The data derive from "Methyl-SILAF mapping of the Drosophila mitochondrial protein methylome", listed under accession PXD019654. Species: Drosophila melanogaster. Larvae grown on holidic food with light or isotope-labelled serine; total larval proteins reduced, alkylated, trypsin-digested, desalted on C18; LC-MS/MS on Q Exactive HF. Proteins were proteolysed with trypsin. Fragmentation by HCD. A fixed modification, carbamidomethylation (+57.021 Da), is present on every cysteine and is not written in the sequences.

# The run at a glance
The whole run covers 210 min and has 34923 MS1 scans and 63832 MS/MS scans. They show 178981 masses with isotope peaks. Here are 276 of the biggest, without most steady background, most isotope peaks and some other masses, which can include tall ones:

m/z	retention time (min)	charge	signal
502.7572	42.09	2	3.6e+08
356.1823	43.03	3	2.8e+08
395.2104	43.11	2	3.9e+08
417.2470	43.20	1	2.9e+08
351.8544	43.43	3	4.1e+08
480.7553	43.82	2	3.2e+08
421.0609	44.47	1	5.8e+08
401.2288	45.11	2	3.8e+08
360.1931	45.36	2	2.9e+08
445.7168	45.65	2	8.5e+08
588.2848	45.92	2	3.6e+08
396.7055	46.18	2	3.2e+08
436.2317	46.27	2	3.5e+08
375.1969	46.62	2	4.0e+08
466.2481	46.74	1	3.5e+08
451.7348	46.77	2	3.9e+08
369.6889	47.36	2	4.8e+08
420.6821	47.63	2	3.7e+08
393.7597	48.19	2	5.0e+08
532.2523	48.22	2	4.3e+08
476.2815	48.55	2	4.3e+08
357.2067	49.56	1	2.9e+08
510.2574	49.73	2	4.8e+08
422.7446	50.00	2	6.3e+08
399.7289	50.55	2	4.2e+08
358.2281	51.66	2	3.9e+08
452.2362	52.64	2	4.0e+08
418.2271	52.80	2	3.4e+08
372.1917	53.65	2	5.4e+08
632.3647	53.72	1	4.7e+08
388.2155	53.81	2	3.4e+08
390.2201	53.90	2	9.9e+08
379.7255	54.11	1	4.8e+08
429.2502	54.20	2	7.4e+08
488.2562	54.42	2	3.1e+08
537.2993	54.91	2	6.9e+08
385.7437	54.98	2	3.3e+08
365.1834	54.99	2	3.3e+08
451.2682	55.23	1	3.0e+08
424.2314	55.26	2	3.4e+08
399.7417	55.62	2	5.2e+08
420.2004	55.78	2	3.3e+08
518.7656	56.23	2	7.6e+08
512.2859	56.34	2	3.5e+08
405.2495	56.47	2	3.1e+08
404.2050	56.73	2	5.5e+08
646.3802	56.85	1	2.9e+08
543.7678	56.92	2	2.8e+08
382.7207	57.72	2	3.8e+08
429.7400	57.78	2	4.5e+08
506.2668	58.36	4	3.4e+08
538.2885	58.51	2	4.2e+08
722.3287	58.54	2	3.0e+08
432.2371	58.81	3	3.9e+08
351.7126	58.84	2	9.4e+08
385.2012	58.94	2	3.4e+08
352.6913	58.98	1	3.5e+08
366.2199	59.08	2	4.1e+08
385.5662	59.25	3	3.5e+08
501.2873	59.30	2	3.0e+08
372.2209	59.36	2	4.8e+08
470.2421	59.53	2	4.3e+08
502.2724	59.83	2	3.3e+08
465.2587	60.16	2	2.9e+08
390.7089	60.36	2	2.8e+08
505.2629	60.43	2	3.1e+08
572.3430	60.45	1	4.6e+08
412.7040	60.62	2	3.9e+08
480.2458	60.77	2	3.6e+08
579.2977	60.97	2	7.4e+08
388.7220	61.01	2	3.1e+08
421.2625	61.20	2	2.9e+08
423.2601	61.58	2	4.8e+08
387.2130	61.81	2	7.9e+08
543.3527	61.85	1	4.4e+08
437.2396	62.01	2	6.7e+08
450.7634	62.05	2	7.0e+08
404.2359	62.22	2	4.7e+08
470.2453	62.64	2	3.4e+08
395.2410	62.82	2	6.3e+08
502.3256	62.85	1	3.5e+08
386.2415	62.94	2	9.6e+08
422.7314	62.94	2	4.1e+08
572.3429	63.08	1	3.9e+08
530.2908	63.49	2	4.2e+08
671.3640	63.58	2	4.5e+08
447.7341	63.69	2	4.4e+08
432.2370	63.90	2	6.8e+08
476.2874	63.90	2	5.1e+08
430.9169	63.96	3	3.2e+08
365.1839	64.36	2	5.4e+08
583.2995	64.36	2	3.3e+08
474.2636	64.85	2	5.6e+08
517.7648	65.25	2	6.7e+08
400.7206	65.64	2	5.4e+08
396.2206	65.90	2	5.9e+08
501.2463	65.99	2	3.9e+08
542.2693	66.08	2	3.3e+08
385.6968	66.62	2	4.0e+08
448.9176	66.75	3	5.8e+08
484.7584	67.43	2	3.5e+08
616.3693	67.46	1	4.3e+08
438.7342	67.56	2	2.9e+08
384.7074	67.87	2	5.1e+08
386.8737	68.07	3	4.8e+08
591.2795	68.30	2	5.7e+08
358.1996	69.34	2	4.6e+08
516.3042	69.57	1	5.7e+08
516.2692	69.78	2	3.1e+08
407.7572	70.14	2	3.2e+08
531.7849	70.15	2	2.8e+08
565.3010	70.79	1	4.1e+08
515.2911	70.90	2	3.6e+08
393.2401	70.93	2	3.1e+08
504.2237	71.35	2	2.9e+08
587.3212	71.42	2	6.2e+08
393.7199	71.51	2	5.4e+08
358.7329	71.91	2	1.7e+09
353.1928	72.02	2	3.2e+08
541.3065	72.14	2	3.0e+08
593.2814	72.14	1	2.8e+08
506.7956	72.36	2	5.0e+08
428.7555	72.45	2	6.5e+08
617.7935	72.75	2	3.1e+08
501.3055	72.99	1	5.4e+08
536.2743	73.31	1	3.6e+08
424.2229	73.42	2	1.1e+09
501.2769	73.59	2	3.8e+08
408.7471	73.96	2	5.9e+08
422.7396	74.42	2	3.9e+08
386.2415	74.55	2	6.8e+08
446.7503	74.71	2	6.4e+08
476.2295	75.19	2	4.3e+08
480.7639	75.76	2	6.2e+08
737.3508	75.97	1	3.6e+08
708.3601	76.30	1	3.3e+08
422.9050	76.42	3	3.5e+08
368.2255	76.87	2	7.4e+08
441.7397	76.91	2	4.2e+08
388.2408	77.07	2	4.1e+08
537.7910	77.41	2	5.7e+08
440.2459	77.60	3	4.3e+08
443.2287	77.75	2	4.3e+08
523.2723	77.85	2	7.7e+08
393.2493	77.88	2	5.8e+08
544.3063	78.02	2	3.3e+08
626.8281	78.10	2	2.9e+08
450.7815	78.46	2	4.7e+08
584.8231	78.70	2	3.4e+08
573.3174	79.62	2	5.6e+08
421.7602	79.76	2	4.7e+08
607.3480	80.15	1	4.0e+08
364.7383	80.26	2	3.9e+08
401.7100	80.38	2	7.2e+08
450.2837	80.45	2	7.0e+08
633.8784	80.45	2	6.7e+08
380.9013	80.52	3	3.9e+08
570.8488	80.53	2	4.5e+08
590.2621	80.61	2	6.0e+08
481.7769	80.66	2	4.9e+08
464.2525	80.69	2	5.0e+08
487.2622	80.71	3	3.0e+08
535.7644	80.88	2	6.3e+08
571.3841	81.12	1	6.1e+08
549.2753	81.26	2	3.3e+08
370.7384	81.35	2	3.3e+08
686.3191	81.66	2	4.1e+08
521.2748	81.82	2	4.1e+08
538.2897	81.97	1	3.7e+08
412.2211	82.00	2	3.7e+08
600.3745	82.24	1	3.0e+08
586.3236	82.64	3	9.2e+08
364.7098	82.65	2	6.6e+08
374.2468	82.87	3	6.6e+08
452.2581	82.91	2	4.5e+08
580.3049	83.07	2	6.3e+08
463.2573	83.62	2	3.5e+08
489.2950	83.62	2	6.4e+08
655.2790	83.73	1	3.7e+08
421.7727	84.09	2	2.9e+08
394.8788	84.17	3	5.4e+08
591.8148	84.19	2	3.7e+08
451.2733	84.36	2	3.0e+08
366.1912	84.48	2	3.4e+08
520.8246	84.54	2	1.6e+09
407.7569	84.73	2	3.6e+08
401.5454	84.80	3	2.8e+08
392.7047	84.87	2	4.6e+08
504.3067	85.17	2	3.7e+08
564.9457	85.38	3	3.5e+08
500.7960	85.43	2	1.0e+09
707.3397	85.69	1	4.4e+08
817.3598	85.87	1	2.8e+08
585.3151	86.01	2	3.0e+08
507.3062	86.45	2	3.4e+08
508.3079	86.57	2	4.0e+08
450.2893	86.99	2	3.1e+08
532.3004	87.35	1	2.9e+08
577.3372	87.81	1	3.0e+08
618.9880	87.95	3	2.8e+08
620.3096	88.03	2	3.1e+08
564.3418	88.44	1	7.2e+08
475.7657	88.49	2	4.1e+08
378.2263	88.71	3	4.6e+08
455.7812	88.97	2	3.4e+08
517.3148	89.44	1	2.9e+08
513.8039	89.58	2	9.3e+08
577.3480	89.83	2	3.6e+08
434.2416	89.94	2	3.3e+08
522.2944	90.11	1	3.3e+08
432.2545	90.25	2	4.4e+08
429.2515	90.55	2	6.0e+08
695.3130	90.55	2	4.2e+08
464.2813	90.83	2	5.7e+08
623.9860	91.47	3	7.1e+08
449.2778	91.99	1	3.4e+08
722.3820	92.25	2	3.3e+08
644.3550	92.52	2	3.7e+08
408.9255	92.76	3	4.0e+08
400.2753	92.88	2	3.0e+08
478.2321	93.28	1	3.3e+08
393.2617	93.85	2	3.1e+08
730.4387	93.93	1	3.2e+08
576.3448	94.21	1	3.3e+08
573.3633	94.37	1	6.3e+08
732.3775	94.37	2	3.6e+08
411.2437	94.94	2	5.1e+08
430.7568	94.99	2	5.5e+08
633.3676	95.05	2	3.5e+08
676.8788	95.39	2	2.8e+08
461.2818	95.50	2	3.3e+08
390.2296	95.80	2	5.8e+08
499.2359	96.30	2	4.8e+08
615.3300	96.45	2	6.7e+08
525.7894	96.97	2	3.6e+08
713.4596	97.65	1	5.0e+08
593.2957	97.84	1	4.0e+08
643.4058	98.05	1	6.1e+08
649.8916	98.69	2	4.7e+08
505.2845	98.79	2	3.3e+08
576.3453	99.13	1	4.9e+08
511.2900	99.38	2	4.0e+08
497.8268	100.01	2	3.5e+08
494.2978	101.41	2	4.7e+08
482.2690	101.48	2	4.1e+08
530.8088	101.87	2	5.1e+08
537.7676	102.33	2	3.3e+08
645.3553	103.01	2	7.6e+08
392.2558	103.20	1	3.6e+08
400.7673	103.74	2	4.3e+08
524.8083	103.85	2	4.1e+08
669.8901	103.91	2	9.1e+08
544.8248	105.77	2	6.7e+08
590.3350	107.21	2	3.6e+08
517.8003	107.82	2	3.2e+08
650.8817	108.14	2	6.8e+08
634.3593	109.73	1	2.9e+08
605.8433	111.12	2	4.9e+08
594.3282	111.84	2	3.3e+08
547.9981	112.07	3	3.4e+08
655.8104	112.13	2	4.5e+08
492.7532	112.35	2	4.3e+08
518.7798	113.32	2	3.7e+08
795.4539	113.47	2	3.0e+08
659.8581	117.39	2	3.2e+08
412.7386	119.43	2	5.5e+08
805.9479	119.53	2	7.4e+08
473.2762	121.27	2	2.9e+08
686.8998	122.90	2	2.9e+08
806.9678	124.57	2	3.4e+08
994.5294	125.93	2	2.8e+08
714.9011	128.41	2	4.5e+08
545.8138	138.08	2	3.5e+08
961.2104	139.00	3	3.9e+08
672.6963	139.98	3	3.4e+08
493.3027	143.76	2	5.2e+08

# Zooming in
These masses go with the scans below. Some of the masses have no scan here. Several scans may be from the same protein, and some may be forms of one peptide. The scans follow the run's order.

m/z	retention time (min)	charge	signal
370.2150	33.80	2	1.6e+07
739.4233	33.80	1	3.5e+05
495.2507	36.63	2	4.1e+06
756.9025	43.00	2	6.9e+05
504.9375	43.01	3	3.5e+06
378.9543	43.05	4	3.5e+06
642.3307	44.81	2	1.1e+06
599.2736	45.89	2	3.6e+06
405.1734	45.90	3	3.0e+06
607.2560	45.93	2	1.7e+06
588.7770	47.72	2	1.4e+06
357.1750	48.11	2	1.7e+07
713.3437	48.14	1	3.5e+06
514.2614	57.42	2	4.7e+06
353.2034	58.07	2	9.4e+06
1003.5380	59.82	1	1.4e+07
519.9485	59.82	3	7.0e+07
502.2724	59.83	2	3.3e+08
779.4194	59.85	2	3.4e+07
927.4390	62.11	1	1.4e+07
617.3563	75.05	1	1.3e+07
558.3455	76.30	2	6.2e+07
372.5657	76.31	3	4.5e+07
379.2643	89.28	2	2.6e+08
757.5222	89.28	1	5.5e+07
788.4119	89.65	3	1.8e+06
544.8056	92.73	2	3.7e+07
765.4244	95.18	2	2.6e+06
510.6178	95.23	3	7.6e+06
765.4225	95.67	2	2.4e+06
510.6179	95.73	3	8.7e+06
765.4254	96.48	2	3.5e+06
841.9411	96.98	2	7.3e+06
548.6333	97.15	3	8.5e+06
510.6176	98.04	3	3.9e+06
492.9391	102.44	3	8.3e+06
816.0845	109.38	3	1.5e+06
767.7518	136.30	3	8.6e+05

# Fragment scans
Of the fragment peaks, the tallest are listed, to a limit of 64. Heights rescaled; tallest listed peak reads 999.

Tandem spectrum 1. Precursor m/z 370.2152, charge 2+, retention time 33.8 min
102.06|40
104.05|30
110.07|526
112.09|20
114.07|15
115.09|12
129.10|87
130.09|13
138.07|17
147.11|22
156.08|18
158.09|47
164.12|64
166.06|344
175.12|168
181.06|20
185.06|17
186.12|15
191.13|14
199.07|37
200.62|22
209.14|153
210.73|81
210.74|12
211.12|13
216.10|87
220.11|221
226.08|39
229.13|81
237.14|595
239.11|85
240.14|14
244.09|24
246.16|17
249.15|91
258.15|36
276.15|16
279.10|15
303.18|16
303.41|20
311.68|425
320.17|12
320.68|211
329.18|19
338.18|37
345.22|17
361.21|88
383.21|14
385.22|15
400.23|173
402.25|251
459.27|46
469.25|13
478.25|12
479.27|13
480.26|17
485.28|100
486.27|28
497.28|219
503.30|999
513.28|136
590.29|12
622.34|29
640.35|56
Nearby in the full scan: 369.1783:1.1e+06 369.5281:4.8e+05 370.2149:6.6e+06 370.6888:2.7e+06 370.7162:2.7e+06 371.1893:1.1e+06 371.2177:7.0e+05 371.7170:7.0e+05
ID: VHTGVAR (almost certain)
Matched peaks:
y5	503.30
b2	237.14
immonium H	110.07
y6-H2O^2	311.68
y4	402.25
y6^2	320.68
y1	175.12
a2	209.14
y5-H2O	485.28
parent-H2O^2	361.21
internal HT	239.11
y2-NH3	229.13
y6	640.35
y1-NH3	158.09
b3	338.18
internal TGV	258.15
y6-H2O	622.34
y5-NH3	486.27
immonium R-NH3	112.09
internal TGVA	329.18
y3	345.22
y2	246.16
y4-NH3	385.22
internal TGV-H2O	240.14
internal HT-CO	211.12
b3-H2O	320.17

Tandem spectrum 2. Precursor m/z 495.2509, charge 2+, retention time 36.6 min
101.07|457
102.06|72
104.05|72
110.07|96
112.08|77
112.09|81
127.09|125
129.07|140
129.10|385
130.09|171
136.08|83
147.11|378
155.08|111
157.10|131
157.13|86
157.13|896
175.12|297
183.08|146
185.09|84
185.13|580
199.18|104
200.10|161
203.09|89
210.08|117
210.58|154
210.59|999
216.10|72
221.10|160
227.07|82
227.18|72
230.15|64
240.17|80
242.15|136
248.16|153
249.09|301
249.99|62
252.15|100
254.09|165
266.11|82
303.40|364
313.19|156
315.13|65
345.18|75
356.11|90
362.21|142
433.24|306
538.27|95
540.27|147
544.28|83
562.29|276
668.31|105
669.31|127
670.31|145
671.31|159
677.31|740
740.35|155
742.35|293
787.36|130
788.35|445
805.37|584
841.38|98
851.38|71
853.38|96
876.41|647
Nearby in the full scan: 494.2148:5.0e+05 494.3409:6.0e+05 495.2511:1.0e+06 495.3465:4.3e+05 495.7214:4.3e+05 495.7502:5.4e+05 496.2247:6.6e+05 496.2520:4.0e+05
ID: LAQDEANTK (almost certain)
Matched peaks:
a2	157.13
y6	677.31
y8	876.41
y7	805.37
b2	185.13
immonium Q	101.07
y7-NH3	788.35
y1-H2O	129.10
y1	147.11
y4	433.24
y5	562.29
y1-NH3	130.09
internal AQ	200.10
b3	313.19
y2	248.16
y3	362.21
y7-H2O	787.36
y5-H2O	544.28
y3-NH3	345.18
internal NT	216.10
immonium E	102.06
internal AQD	315.13
y2-H2O	230.15

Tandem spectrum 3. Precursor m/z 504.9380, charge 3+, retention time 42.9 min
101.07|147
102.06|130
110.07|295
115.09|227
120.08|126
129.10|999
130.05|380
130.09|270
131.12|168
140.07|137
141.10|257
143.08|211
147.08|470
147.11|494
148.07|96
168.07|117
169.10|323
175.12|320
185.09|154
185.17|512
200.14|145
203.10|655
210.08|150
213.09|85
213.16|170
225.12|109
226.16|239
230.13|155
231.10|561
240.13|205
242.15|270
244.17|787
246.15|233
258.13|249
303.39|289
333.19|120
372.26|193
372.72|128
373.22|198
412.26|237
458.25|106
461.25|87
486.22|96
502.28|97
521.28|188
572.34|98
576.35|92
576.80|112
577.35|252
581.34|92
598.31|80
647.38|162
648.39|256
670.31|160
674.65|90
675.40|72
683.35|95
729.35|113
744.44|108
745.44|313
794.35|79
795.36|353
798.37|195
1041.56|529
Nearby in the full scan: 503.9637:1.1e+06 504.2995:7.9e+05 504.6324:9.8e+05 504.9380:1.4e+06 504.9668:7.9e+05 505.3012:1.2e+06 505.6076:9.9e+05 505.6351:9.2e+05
ID: TEIQPDEKAEPKK (highly likely)
Matched peaks:
y1-H2O	129.10
a2	203.10
b2	231.10
y9	1041.56
y1	147.11
b7-H2O	795.36
y1-NH3	130.09
y4-H2O^2	242.15
y3	372.26
y9^2	521.28
internal PDEKAE	670.31
immonium Q	101.07
immonium E	102.06
y10-NH3^2	576.80
y5	572.34
b2-H2O	213.09

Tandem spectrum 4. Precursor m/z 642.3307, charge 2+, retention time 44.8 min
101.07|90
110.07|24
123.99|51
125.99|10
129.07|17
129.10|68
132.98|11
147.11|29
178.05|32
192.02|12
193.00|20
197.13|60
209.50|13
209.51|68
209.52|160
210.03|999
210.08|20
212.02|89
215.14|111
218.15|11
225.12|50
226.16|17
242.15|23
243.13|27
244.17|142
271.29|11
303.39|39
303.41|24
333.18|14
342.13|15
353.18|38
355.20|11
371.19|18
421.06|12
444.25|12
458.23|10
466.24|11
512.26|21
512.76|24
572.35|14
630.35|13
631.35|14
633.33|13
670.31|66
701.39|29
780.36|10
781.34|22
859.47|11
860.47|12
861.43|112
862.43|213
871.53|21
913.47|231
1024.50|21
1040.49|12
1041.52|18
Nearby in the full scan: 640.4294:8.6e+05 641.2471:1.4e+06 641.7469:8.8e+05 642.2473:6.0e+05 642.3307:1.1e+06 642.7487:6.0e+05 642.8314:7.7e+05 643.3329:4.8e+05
ID: EIQPDEKAEPK (almost certain)
Matched peaks:
y8	913.47
y2	244.17
a2	215.14
immonium Q	101.07
y1-H2O	129.10
internal PDEKAE	670.31
b2-H2O	225.12
b3-H2O	353.18
y1	147.11
y6	701.39
b2	243.13
y9-NH3^2	512.76
y9-NH3	1024.50
y9-H2O^2	512.26
y9	1041.52
b3	371.19
y2-H2O	226.16
internal PDE	342.13
y5	572.35
parent-H2O^2	633.33
y4	444.25
b9	1040.49
y3-H2O	355.20
internal EKAE	458.23

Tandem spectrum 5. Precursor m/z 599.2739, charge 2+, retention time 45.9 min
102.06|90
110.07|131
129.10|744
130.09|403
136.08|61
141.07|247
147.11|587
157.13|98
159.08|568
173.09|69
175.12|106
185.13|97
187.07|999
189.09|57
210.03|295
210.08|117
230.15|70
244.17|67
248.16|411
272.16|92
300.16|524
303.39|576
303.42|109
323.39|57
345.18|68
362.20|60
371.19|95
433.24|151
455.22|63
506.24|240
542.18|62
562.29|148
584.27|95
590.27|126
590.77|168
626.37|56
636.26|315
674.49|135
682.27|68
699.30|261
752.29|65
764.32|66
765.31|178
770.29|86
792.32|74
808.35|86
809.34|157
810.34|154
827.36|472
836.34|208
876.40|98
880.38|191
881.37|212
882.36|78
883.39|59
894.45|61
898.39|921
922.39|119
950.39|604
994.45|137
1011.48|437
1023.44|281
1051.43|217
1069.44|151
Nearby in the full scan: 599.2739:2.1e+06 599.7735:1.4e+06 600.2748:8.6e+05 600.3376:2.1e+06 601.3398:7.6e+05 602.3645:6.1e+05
Against scan 2, the neutral mass is about 208.05 Da heavier. Shared peaks include scan 2's y1, y2, y3, y4 and y5.
ID: GELAQDEANTK + a sodium ion in place of a proton (+21.982 Da) (site open) (highly likely)
Matched peaks:
b2	187.07
y8	898.39
y1-H2O	129.10
b9	950.39
y1	147.11
a2	159.08
b3	300.16
y7	827.36
y9	1011.48
y2	248.16
y1-NH3	130.09
b6	636.26
a10	1023.44
y9^2	506.24
b10	1051.43
y8-NH3	881.37
b8	836.34
y8-H2O	880.38
b7	765.31
parent-NH3^2	590.77
y7-H2O	809.34
y7-NH3	810.34
y4	433.24
y5	562.29
y9-NH3	994.45
parent-H2O^2	590.27
a9	922.39
internal LA-CO	157.13
internal LA	185.13
b4	371.19
a3	272.16
immonium E	102.06
a8	808.35
y2-H2O	230.15
y3-NH3	345.18
y6-NH3	682.27
y3	362.20

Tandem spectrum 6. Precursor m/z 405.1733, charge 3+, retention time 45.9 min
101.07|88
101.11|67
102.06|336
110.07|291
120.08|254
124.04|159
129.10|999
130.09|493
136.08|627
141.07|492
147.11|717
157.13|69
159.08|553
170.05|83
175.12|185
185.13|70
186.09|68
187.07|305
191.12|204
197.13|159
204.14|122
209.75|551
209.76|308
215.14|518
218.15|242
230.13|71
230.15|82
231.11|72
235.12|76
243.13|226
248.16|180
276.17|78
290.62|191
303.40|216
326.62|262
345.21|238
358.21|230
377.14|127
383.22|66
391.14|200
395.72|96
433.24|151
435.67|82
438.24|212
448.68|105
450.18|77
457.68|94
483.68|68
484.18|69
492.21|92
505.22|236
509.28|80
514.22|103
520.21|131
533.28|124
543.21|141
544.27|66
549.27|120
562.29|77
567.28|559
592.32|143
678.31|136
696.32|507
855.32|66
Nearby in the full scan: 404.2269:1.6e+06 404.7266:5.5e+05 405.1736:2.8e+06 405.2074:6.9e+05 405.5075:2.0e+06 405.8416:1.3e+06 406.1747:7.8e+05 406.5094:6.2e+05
Compared with scan 5, the neutral mass is about 15.96 Da heavier. The peaks in common include scan 5's b2, y1, y2, y4 and y5. Moved by the same mass, divided by the ion's charge: scan 5's y9^2 to 514.22.
ID: GELAQDEANTK and a calcium ion in place of two protons (+37.947 Da), position not fixed by the fragments (highly likely)
Matched peaks:
y1-H2O	129.10
y1	147.11
a2	159.08
y1-NH3	130.09
immonium E	102.06
b2	187.07
y9-H2O^2	505.22
y2	248.16
y4	433.24
y8-H2O^2	448.68
y9^2	514.22
y8^2	457.68
immonium Q	101.07
y2-H2O	230.15
y5	562.29
immonium K	101.11
y5-H2O	544.27

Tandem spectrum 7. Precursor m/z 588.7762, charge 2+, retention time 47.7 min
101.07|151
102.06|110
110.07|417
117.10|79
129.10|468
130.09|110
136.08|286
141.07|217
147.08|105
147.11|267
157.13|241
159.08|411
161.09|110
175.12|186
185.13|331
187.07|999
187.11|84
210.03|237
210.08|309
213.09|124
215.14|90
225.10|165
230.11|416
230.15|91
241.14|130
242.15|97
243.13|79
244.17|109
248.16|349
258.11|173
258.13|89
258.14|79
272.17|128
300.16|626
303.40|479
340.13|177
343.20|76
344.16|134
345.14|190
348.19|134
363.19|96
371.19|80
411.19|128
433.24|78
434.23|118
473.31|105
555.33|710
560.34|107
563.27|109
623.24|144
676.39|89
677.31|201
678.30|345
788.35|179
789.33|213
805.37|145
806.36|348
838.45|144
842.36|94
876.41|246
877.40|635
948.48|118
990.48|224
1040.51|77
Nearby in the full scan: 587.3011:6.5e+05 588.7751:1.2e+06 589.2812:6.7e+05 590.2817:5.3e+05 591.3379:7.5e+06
Against scan 5, this peptide measures about 21.00 Da lighter. Recurring here: scan 5's b2, b3, b4, y1 and y2. Moved by the same mass: that scan's y7 to 806.36, y8 to 877.40, y9 to 990.48.
ID: GELAQDEAN[+0.9840]TK (almost certain)
Matched peaks:
b2	187.07
y8	877.40
b3	300.16
y1-H2O	129.10
a2	159.08
y2	248.16
y7	806.36
y6	678.30
y1	147.11
y9	990.48
y7-NH3	789.33
y7-H2O	788.35
immonium Q	101.07
y4	434.23
immonium E	102.06
y1-NH3	130.09
y5	563.27
y3	363.19
y2-H2O	230.15
b4	371.19
a4	343.20

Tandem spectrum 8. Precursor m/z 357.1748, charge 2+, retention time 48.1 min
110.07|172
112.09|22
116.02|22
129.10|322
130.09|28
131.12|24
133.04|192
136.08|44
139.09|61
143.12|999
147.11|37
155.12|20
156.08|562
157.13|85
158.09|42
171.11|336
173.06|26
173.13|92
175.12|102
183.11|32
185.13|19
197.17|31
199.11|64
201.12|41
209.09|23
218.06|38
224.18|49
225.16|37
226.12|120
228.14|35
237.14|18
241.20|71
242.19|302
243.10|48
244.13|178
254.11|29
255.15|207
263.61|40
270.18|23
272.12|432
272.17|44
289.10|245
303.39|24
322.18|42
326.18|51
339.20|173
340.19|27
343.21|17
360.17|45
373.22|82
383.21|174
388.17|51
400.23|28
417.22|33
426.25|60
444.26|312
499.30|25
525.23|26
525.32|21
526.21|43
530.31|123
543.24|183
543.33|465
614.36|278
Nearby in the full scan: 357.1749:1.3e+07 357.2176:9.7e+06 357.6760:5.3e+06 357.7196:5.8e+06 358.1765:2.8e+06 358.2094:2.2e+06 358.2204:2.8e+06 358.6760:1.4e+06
ID: GLCGAVH (almost certain)
Matched peaks:
a2	143.12
y1	156.08
y5^2	272.12
b2	171.11
internal CGA	289.10
y2	255.15
immonium C(cam)	133.04
y5	543.24
y4	383.21
immonium H	110.07
b4	388.17
y3	326.18
a4	360.17
internal CG	218.06
internal GAV	228.14
y2-H2O	237.14

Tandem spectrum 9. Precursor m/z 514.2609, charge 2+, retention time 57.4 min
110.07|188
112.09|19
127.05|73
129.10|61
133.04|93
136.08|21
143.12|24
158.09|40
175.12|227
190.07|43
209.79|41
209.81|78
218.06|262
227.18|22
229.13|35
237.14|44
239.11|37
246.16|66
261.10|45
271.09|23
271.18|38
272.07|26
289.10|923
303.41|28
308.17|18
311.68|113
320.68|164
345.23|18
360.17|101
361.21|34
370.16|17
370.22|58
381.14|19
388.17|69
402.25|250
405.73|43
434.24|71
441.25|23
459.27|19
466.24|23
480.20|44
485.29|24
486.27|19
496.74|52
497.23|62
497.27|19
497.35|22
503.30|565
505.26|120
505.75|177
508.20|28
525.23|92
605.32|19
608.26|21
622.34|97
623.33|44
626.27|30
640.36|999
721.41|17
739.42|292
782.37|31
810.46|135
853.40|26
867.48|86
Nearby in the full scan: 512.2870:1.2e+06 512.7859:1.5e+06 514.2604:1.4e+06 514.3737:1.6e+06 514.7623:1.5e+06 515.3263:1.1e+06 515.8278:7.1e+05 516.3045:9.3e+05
Compared with scan 1, this peptide measures about 288.09 Da heavier. Recurring here: that scan's y1, y2, y3, y4, y5, y6 and y6^2. Shifted by that mass: scan 1's b2 to 525.23 (b5 here), b3 to 626.27 (b6 here).
ID: CGAVHTGVAR (almost certain)
Matched peaks:
y6	640.36
b3	289.10
y5	503.30
y7	739.42
b2	218.06
y4	402.25
y1	175.12
immonium H	110.07
parent-NH3^2	505.75
y6^2	320.68
y8	810.46
parent-H2O^2	505.26
y6-H2O^2	311.68
a4	360.17
y6-H2O	622.34
a1	133.04
b5	525.23
y9	867.48
y9^2	434.24
b4	388.17
y2	246.16
a5	497.23
y7^2	370.22
a3	261.10
internal VH	237.14
y6-NH3	623.33
y8^2	405.73
a2	190.07
y1-NH3	158.09
internal HT	239.11
y2-NH3	229.13
y7-H2O^2	361.21
b8	782.37
b6	626.27
b9	853.40
y5-H2O	485.29
b3-H2O	271.09
b6-H2O	608.26
immonium R-NH3	112.09
y5-NH3	486.27
y3	345.23
internal AVH	308.17
y7-H2O	721.41
b4-H2O	370.16

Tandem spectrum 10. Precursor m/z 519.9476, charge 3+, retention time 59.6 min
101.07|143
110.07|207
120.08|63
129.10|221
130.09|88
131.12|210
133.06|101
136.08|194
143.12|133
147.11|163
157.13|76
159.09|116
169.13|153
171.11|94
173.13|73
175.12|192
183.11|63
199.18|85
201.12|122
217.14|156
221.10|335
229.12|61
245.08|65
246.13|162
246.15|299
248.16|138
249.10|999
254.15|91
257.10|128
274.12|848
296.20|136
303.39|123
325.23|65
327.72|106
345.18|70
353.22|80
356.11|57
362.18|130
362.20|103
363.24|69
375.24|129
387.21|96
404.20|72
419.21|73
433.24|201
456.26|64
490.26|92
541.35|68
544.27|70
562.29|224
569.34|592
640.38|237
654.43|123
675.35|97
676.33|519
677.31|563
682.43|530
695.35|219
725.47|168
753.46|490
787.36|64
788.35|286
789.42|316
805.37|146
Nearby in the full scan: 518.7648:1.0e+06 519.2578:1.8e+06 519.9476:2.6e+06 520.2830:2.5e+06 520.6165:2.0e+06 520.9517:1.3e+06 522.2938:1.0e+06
Compared with scan 2, this peptide measures about 568.33 Da heavier. The peaks in common include that scan's y1, y2, y3, y4, y5, y6 and y7. Moved by the same mass: that scan's b2 to 753.46 (b7 here).
ID: LIRGELAQDEANTK (almost certain)
Matched peaks:
b5	569.34
y6	677.31
b6	682.43
b7	753.46
y7-NH3	788.35
y5	562.29
y1-H2O	129.10
y4	433.24
a7	725.47
y1	147.11
y7	805.37
immonium Q	101.07
y2	248.16
a6	654.43
y3	362.20
b9-NH3^2	490.26
y1-NH3	130.09
a2	199.18
y3-NH3	345.18
y5-H2O	544.27
a5	541.35
internal IRGE	456.26
y7-H2O	787.36

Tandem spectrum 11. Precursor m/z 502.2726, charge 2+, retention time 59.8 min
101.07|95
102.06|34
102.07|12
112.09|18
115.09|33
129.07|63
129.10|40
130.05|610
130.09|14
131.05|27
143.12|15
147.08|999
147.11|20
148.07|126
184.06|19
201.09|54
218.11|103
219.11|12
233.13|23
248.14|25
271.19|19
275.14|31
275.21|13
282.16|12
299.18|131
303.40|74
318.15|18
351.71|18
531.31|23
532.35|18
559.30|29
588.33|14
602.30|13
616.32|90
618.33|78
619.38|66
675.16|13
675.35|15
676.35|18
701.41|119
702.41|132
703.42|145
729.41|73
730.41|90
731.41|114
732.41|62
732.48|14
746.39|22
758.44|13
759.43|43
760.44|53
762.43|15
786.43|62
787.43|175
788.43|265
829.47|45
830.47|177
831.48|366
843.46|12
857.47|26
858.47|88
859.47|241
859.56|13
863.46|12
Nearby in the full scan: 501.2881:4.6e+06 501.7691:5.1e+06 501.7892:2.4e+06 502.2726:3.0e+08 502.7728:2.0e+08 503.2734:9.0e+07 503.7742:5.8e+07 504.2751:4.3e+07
ID: AARPYGIGAQ (almost certain)
Matched peaks:
y1	147.08
y1-NH3	130.05
b3	299.18
a7	701.41
y2	218.11
immonium Q	101.07
b6	616.32
b7	729.41
y1-H2O	129.07
b8	786.43
y2-NH3	201.09
a9	829.47
a2	115.09
y3	275.14
b5	559.30
b9	857.47
a5	531.31
a3	271.19
immonium R-NH3	112.09
internal PYG	318.15
a6	588.33
a8	758.44
b3-NH3	282.16

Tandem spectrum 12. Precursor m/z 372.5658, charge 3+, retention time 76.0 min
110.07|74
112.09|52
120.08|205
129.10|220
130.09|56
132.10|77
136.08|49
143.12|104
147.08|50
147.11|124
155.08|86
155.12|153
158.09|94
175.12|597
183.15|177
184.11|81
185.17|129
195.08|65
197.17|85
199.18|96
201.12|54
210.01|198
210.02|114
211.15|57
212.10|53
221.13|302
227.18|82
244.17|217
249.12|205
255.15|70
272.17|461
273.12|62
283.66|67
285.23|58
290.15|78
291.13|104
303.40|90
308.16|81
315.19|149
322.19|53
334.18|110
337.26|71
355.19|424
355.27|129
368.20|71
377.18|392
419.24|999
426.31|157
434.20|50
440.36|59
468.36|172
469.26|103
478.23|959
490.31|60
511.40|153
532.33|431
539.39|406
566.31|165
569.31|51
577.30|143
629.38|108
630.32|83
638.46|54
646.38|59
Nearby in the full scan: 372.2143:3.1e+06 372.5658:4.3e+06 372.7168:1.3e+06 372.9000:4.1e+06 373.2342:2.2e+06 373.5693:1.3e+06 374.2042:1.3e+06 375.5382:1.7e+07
ID: KLLIAVTSDR (almost certain)
Matched peaks:
y4	478.23
y1	175.12
b5	539.39
y3	377.18
b4	468.36
a5	511.40
y5	577.30
b3	355.27
y1-NH3	158.09
y6-H2O	630.32
y2	290.15
b3-H2O	337.26
y2-NH3	273.12
a4	440.36
b6	638.46
immonium R-NH3	112.09

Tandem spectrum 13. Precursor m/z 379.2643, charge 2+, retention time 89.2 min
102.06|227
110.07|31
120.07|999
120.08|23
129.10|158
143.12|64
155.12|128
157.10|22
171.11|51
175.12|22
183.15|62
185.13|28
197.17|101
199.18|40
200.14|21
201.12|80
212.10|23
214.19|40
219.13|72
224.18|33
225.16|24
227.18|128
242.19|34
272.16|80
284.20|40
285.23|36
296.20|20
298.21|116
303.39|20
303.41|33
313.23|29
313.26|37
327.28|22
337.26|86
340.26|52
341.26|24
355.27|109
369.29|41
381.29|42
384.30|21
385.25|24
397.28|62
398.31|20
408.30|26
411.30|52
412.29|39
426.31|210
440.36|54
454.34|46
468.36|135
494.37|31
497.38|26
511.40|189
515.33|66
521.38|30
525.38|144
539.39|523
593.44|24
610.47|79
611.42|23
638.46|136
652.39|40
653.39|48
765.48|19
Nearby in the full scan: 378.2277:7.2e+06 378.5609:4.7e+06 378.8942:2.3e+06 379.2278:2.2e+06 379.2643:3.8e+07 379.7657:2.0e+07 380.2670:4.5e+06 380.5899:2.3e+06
Compared with scan 12, this peptide measures about 358.16 Da lighter. Recurring here: scan 12's b3, b4, b5 and b6. Moved by the same mass: scan 12's y4 to 120.07 (y1 here), y5 to 219.13 (y2 here).
ID: KLLIAVT (almost certain)
Matched peaks:
y1	120.07
b5	539.39
y1-H2O	102.06
a5	511.40
b6	638.46
b4	468.36
internal LL	227.18
internal LIA	298.21
b3	355.27
b3-H2O	337.26
y3-H2O	272.16
y2-H2O	201.12
a6	610.47
y2	219.13
internal AV-CO	143.12
internal LIAV	397.28
a4	440.36
internal LLI	340.26
internal LLIA	411.30
internal AV	171.11
internal LL-CO	199.18
internal IAV	284.20
a2	214.19
b2	242.19
b2-H2O	224.18
b5-H2O	521.38
internal IA	185.13
b2-NH3	225.16
y4-H2O	385.25
y6-H2O	611.42
a3	327.28

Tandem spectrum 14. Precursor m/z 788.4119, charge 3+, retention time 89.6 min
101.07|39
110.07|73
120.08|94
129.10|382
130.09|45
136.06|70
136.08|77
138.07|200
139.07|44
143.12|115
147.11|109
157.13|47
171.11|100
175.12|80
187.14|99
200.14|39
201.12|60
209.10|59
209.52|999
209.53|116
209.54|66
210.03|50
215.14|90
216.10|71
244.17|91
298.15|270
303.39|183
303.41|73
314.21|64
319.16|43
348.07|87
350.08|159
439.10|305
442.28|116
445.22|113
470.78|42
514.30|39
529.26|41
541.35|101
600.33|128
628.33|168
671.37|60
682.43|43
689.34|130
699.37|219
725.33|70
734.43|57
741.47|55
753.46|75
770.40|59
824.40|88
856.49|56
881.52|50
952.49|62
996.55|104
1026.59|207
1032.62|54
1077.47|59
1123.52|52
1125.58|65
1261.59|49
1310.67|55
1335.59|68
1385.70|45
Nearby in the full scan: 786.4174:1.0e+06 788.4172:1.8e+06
Against scan 10, this peptide measures about 805.39 Da heavier. Recurring here: that scan's b6, b7 and y1.
ID: LIRGELAQDEANTKVFCVGDK (highly likely)
Matched peaks:
y1-H2O	129.10
y1	147.11
b9	996.55
immonium F	120.08
y7	824.40
b7	753.46
y6	725.33
b10	1125.58
y8	952.49
b14^2	770.40
b12	1310.67
b8	881.52
y1-NH3	130.09
y3	319.16
b6	682.43
immonium Q	101.07

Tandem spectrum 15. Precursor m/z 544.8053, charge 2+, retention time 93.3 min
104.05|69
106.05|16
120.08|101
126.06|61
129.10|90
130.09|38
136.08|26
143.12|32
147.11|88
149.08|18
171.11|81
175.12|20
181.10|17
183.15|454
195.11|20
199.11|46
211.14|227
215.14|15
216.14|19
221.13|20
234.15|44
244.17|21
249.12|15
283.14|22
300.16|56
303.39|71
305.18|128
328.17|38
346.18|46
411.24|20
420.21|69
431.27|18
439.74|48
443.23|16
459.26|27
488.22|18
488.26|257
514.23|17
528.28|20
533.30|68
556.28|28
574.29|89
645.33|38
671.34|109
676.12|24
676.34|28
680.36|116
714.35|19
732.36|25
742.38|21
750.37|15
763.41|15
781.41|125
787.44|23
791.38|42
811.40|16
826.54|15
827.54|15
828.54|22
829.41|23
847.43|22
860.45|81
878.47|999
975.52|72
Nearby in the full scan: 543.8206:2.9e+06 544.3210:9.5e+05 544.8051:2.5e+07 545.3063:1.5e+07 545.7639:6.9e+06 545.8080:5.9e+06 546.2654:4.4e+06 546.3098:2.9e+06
ID: LPPTFLDASK (almost certain)
Matched peaks:
y8	878.47
a2	183.15
y9^2	488.26
b2	211.14
y3	305.18
y7	781.41
y6	680.36
internal PPTFLD	671.34
immonium F	120.08
y1-H2O	129.10
internal PTFLD	574.29
y1	147.11
y8-H2O	860.45
internal PT-CO	171.11
y9	975.52
y4	420.21
y5	533.30
internal LDA	300.16
y8^2	439.74
internal PT	199.11
internal PTF	346.18
y2	234.15
internal PTF-H2O	328.17
y1-NH3	130.09
internal PTFLDA	645.33
internal PTFL	459.26
internal PP	195.11
internal TF-CO	221.13
y2-H2O	216.14
internal PT-H2O	181.10
internal PPTF	443.23
internal TF	249.12
y7-H2O	763.41

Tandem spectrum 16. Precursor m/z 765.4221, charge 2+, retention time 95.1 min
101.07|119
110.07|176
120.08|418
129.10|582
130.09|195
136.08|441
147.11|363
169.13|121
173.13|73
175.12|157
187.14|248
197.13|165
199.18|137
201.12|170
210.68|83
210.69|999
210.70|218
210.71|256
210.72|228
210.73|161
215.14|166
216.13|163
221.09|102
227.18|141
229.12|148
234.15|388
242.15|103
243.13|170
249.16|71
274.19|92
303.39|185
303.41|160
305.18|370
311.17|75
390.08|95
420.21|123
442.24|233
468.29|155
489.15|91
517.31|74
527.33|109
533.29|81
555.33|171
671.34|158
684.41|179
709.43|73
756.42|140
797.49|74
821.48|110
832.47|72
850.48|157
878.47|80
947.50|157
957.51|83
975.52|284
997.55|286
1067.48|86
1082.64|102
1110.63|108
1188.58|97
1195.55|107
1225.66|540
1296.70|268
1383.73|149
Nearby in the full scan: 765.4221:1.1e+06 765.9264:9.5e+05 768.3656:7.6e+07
Compared with scan 15, this peptide measures about 441.23 Da heavier. The peaks in common include scan 15's y1, y2, y3, y4, y5, y8 and y9.
ID: EVGRLPPTFLDASK (almost certain)
Matched peaks:
y1-H2O	129.10
b11	1225.66
immonium F	120.08
y2	234.15
y3	305.18
y1	147.11
b9	997.55
y9	975.52
b12	1296.70
b4	442.24
y1-NH3	130.09
b5	555.33
a2	201.12
y2-H2O	216.13
internal PPTFLD	671.34
b8	850.48
b13	1383.73
b2	229.12
parent-H2O^2	756.42
y4	420.21
a5	527.33
b10	1110.63
a10	1082.64
y9-H2O	957.51
y5	533.29
y8	878.47
b8-H2O	832.47

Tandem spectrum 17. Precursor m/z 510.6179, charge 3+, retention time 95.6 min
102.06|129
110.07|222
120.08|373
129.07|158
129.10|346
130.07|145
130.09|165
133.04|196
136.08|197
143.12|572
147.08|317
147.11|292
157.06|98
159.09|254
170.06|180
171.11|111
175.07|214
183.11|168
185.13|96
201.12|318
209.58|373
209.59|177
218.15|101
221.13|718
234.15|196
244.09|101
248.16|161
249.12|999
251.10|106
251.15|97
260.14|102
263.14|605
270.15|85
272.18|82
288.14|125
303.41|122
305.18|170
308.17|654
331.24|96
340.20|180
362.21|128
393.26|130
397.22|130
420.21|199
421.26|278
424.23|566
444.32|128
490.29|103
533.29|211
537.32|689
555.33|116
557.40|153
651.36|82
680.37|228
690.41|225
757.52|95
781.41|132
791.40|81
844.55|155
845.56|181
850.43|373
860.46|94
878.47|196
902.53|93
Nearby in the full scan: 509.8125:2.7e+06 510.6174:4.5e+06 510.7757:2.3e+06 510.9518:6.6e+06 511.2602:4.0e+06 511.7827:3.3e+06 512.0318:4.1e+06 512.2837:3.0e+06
Same neutral mass as scan 16, at another charge and at about the same time. Recurring here: that scan's b5, y1, y2, y3, y4, y5 and y8.
ID: EVGRLPPTFLDASK (almost certain)
Matched peaks:
b5-H2O	537.32
b4-H2O	424.23
immonium F	120.08
y1-H2O	129.10
a2	201.12
y1	147.11
y6	680.37
y5	533.29
y4	420.21
y8	878.47
y2	234.15
y3	305.18
y1-NH3	130.09
y7	781.41
a1	102.06
internal TFL	362.21
b5	555.33
y8-H2O	860.46
y12^2	651.36

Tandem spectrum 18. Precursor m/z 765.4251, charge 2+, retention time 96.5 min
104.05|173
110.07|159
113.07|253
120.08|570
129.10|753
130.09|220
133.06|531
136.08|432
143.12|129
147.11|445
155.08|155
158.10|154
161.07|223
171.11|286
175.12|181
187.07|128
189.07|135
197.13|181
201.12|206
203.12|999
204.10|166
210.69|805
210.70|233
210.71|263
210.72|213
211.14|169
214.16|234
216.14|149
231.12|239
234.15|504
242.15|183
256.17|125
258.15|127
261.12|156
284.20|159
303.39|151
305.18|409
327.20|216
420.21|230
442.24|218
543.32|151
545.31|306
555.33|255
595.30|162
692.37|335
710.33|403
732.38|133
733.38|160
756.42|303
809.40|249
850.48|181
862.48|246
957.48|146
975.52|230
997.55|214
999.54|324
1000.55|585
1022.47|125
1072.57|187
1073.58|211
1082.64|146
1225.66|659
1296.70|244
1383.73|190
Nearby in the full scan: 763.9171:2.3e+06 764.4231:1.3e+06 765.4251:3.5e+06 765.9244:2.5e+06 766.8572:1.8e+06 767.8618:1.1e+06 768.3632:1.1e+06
Same neutral mass as scan 17, in a different charge state. Recurring here: scan 17's b5, y1, y2, y3 and y4.
ID: EVGRLPPTFLDASK (almost certain)
Matched peaks:
y1-H2O	129.10
b11	1225.66
immonium F	120.08
y2	234.15
y1	147.11
y3	305.18
b13^2	692.37
parent-H2O^2	756.42
b5	555.33
b12	1296.70
y9	975.52
y4	420.21
y1-NH3	130.09
b4	442.24
b9	997.55
a2	201.12
b13	1383.73
b8	850.48
y2-H2O	216.14
a3	258.15

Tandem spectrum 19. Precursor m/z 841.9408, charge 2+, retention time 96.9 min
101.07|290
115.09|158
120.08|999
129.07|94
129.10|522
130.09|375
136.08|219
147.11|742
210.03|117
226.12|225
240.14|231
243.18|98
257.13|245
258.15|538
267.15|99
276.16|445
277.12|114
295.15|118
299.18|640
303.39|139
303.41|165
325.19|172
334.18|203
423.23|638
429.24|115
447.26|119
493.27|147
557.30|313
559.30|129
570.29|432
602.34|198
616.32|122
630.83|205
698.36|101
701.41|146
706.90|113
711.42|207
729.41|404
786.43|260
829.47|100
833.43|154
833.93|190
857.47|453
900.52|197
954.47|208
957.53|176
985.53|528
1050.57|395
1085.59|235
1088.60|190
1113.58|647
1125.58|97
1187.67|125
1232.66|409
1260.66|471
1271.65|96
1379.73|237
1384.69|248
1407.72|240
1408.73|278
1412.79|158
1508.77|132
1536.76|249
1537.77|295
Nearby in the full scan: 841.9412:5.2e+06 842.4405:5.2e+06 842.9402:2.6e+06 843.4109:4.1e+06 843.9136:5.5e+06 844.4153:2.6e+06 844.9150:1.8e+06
Against scan 11, this peptide measures about 679.34 Da heavier. Recurring here: scan 11's b3, b5, b6, b7, b8 and b9. Moved by the same mass: that scan's y3 to 954.47 (y8 here).
ID: AARPYGIGAQQFFEK (almost certain)
Matched peaks:
immonium F	120.08
y1	147.11
b11	1113.58
b3	299.18
y3	423.23
y2-H2O	258.15
b10	985.53
y1-H2O	129.10
b12	1260.66
b9	857.47
y2	276.16
y4	570.29
a12	1232.66
b7	729.41
y1-NH3	130.09
b11^2	557.30
b14+i	1537.77
immonium Q	101.07
b13+i	1408.73
b8	786.43
b14	1536.76
y12	1384.69
internal QQ	257.13
b13	1407.72
a13	1379.73
a11	1085.59
immonium Y	136.08
y8	954.47
b12^2	630.83
internal YGI	334.18
parent-NH3^2+i	833.93
a10	957.53
a2	115.09
parent-NH3^2	833.43
b10^2	493.27
a7	701.41
a14	1508.77
b5	559.30
b6	616.32
internal FF	295.15
b9^2	429.24
internal FE	277.12
y5	698.36
a9	829.47
internal FF-CO	267.15
internal GA	129.07

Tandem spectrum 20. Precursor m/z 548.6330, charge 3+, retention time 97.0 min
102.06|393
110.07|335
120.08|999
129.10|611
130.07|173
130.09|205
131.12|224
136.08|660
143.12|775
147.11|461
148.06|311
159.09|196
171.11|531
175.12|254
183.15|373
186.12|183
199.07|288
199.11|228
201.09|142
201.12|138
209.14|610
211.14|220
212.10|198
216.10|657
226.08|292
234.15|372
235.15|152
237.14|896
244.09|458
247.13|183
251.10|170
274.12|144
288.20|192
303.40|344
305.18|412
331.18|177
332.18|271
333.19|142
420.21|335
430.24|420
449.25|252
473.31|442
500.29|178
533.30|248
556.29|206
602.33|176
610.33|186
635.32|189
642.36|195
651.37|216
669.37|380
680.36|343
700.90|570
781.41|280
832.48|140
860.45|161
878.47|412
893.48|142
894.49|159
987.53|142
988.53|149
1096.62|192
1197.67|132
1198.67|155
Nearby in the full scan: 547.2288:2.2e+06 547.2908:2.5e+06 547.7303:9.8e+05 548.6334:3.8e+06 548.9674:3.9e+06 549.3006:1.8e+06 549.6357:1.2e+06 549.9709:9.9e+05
Against scan 18, the neutral mass is about 114.04 Da heavier. Shared peaks include that scan's y1, y2, y3 and y4. Shifted by that mass: that scan's b4 to 556.29 (b5 here), b5 to 669.37 (b6 here).
ID: NEVGRLPPTFLDASK (almost certain)
Matched peaks:
immonium F	120.08
a2	216.10
y1-H2O	129.10
y13^2	700.90
y1	147.11
b2	244.09
y8	878.47
y3	305.18
immonium E	102.06
b6	669.37
y2	234.15
y6	680.36
y4	420.21
b2-H2O	226.08
y7	781.41
y5	533.30
y12^2	651.37
b5	556.29
y1-NH3	130.09
y12-H2O^2	642.36
y8-H2O	860.45

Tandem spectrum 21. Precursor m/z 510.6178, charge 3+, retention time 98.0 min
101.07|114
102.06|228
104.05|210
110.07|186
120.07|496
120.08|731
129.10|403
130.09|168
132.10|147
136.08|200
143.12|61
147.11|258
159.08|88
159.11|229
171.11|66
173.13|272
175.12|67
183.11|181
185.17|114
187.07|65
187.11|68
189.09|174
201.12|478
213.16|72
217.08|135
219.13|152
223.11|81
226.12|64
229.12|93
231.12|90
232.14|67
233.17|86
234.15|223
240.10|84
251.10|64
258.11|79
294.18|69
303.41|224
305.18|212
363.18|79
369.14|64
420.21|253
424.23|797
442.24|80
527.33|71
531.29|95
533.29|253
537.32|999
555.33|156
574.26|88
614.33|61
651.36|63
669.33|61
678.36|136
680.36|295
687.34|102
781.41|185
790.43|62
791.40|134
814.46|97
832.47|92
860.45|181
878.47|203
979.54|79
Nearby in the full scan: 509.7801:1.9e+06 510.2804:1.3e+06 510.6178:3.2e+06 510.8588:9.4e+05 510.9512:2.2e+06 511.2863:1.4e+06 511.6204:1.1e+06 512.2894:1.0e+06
The same precursor as scan 17, but 2 min later. The peaks in common include that scan's y2, y3, y4, y5, y6, y7, y8 and y12^2.
ID: EVGRLPPTFLDASK (almost certain)
Matched peaks:
b5-H2O	537.32
b4-H2O	424.23
immonium F	120.08
a2	201.12
y1-H2O	129.10
y6	680.36
y1	147.11
y5	533.29
y4	420.21
a1	102.06
y2	234.15
y3	305.18
y8	878.47
y7	781.41
y8-H2O	860.45
y1-NH3	130.09
b5	555.33
b2	229.12
b8-H2O	832.47
internal AS	159.08
b4	442.24
b9-H2O	979.54
a5	527.33
internal DA	187.07
y12^2	651.36

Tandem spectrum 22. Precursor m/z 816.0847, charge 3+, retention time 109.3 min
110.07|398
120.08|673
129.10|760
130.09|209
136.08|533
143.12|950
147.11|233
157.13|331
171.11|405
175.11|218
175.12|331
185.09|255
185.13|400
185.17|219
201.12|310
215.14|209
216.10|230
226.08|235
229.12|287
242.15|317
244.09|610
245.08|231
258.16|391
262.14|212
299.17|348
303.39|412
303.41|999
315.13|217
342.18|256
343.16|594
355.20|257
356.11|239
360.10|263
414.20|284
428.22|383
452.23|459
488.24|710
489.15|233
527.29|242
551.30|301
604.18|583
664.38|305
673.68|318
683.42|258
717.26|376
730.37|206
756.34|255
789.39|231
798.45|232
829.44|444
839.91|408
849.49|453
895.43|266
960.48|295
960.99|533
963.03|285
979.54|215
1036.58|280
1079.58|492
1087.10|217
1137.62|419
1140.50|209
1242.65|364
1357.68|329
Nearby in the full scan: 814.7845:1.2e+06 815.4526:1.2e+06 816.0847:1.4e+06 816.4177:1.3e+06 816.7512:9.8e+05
ID: IANEVLQTGYDYTEGKIVYNR (almost certain)
Matched peaks:
internal NEV	343.16
immonium Y	136.08
y16^2+i	960.99
y9	1079.58
y3	452.23
y7	849.49
y14^2	839.91
b2	185.13
b4	428.22
y10	1242.65
b3	299.17
y1	175.12
a2	157.13
y11	1357.68
y5	664.38
y4	551.30
y16^2	960.48
internal ANEV	414.20
y15-NH3^2	895.43
b5	527.29
y13^2	789.39
internal ANE	315.13

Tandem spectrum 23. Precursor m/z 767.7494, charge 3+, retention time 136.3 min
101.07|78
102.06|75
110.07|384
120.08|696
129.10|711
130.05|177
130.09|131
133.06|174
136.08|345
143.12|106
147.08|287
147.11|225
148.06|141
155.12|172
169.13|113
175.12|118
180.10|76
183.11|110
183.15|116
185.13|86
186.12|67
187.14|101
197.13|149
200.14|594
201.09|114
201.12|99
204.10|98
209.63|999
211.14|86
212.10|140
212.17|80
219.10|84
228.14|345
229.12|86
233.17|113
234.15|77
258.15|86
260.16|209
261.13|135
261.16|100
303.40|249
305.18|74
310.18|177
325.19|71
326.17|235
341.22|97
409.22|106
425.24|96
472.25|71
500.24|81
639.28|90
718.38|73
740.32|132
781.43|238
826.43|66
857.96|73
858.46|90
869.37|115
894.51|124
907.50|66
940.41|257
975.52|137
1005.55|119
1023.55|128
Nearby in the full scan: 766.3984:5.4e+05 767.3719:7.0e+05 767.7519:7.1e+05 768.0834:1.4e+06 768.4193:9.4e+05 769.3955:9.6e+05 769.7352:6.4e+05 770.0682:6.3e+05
Relative to scan 20, the neutral mass is about 657.35 Da heavier. The peaks in common include that scan's y1, y2 and y3.
ID: NILM[+15.9949]VANEVGRLPPTFLDASK (highly likely)
Matched peaks:
y1-H2O	129.10
immonium F	120.08
a2	200.14
b2	228.14
y1	147.11
y9	975.52
y1-NH3	130.09
b3	341.22
y16^2+i	858.46
y5-H2O^2	258.15
y2	234.15
immonium E	102.06
y3	305.18
y16^2	857.96
y17^2	907.50

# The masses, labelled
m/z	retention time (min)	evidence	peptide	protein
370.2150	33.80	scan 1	VHTGVAR	ATPsyngamma
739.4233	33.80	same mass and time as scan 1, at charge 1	VHTGVAR	ATPsyngamma
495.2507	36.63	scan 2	LAQDEANTK	ATPsyngamma
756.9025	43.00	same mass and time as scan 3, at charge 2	TEIQPDEKAEPKK	ATPsyngamma
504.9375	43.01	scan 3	TEIQPDEKAEPKK	ATPsyngamma
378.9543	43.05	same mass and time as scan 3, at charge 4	TEIQPDEKAEPKK	ATPsyngamma
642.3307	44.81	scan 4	EIQPDEKAEPK	ATPsyngamma
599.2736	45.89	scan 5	GELAQDEANTK, carrying a sodium ion in place of a proton (+21.982 Da) at an undetermined site	ATPsyngamma
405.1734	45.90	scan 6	GELAQDEANTK with a calcium ion in place of two protons (+37.947 Da) (unlocalised)	ATPsyngamma
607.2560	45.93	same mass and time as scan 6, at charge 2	GELAQDEANTK with a calcium ion in place of two protons (+37.947 Da) (unlocalised)	ATPsyngamma
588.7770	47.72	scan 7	GELAQDEAN[+0.9840]TK	ATPsyngamma
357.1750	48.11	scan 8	GLCGAVH	ATPsyngamma
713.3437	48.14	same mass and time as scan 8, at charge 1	GLCGAVH	ATPsyngamma
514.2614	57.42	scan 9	CGAVHTGVAR	ATPsyngamma
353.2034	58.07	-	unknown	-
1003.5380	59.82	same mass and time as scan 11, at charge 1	AARPYGIGAQ	ATPsyngamma
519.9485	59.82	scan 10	LIRGELAQDEANTK	ATPsyngamma
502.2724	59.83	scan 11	AARPYGIGAQ	ATPsyngamma
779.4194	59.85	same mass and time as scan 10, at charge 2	LIRGELAQDEANTK	ATPsyngamma
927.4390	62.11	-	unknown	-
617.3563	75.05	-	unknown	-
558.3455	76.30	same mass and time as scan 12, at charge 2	KLLIAVTSDR	ATPsyngamma
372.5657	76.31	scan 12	KLLIAVTSDR	ATPsyngamma
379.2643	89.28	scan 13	KLLIAVT	ATPsyngamma
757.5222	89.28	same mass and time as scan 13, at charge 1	KLLIAVT	ATPsyngamma
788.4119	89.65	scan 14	LIRGELAQDEANTKVFCVGDK	ATPsyngamma
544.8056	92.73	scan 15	LPPTFLDASK	ATPsyngamma
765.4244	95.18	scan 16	EVGRLPPTFLDASK	ATPsyngamma
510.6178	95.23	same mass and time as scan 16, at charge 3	EVGRLPPTFLDASK	ATPsyngamma
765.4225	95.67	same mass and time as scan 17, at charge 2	EVGRLPPTFLDASK	ATPsyngamma
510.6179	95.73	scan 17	EVGRLPPTFLDASK	ATPsyngamma
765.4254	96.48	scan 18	EVGRLPPTFLDASK	ATPsyngamma
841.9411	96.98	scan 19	AARPYGIGAQQFFEK	ATPsyngamma
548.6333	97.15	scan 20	NEVGRLPPTFLDASK	ATPsyngamma
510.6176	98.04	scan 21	EVGRLPPTFLDASK	ATPsyngamma
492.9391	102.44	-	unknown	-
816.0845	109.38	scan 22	IANEVLQTGYDYTEGKIVYNR	ATPsyngamma
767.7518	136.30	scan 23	NILM[+15.9949]VANEVGRLPPTFLDASK	ATPsyngamma

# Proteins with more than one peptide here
- Scans 1, 2, 3, 4, 5, 6, 7, 8, 9, 10, 11, 12, 13, 14, 15, 16, 17, 18, 19, 20, 21, 22 and 23: 18 peptides of ATP synthase subunit gamma, mitochondrial (ATPsyngamma, O01666). These scans cover residues 66-135 and 147-188 of its 297 residues.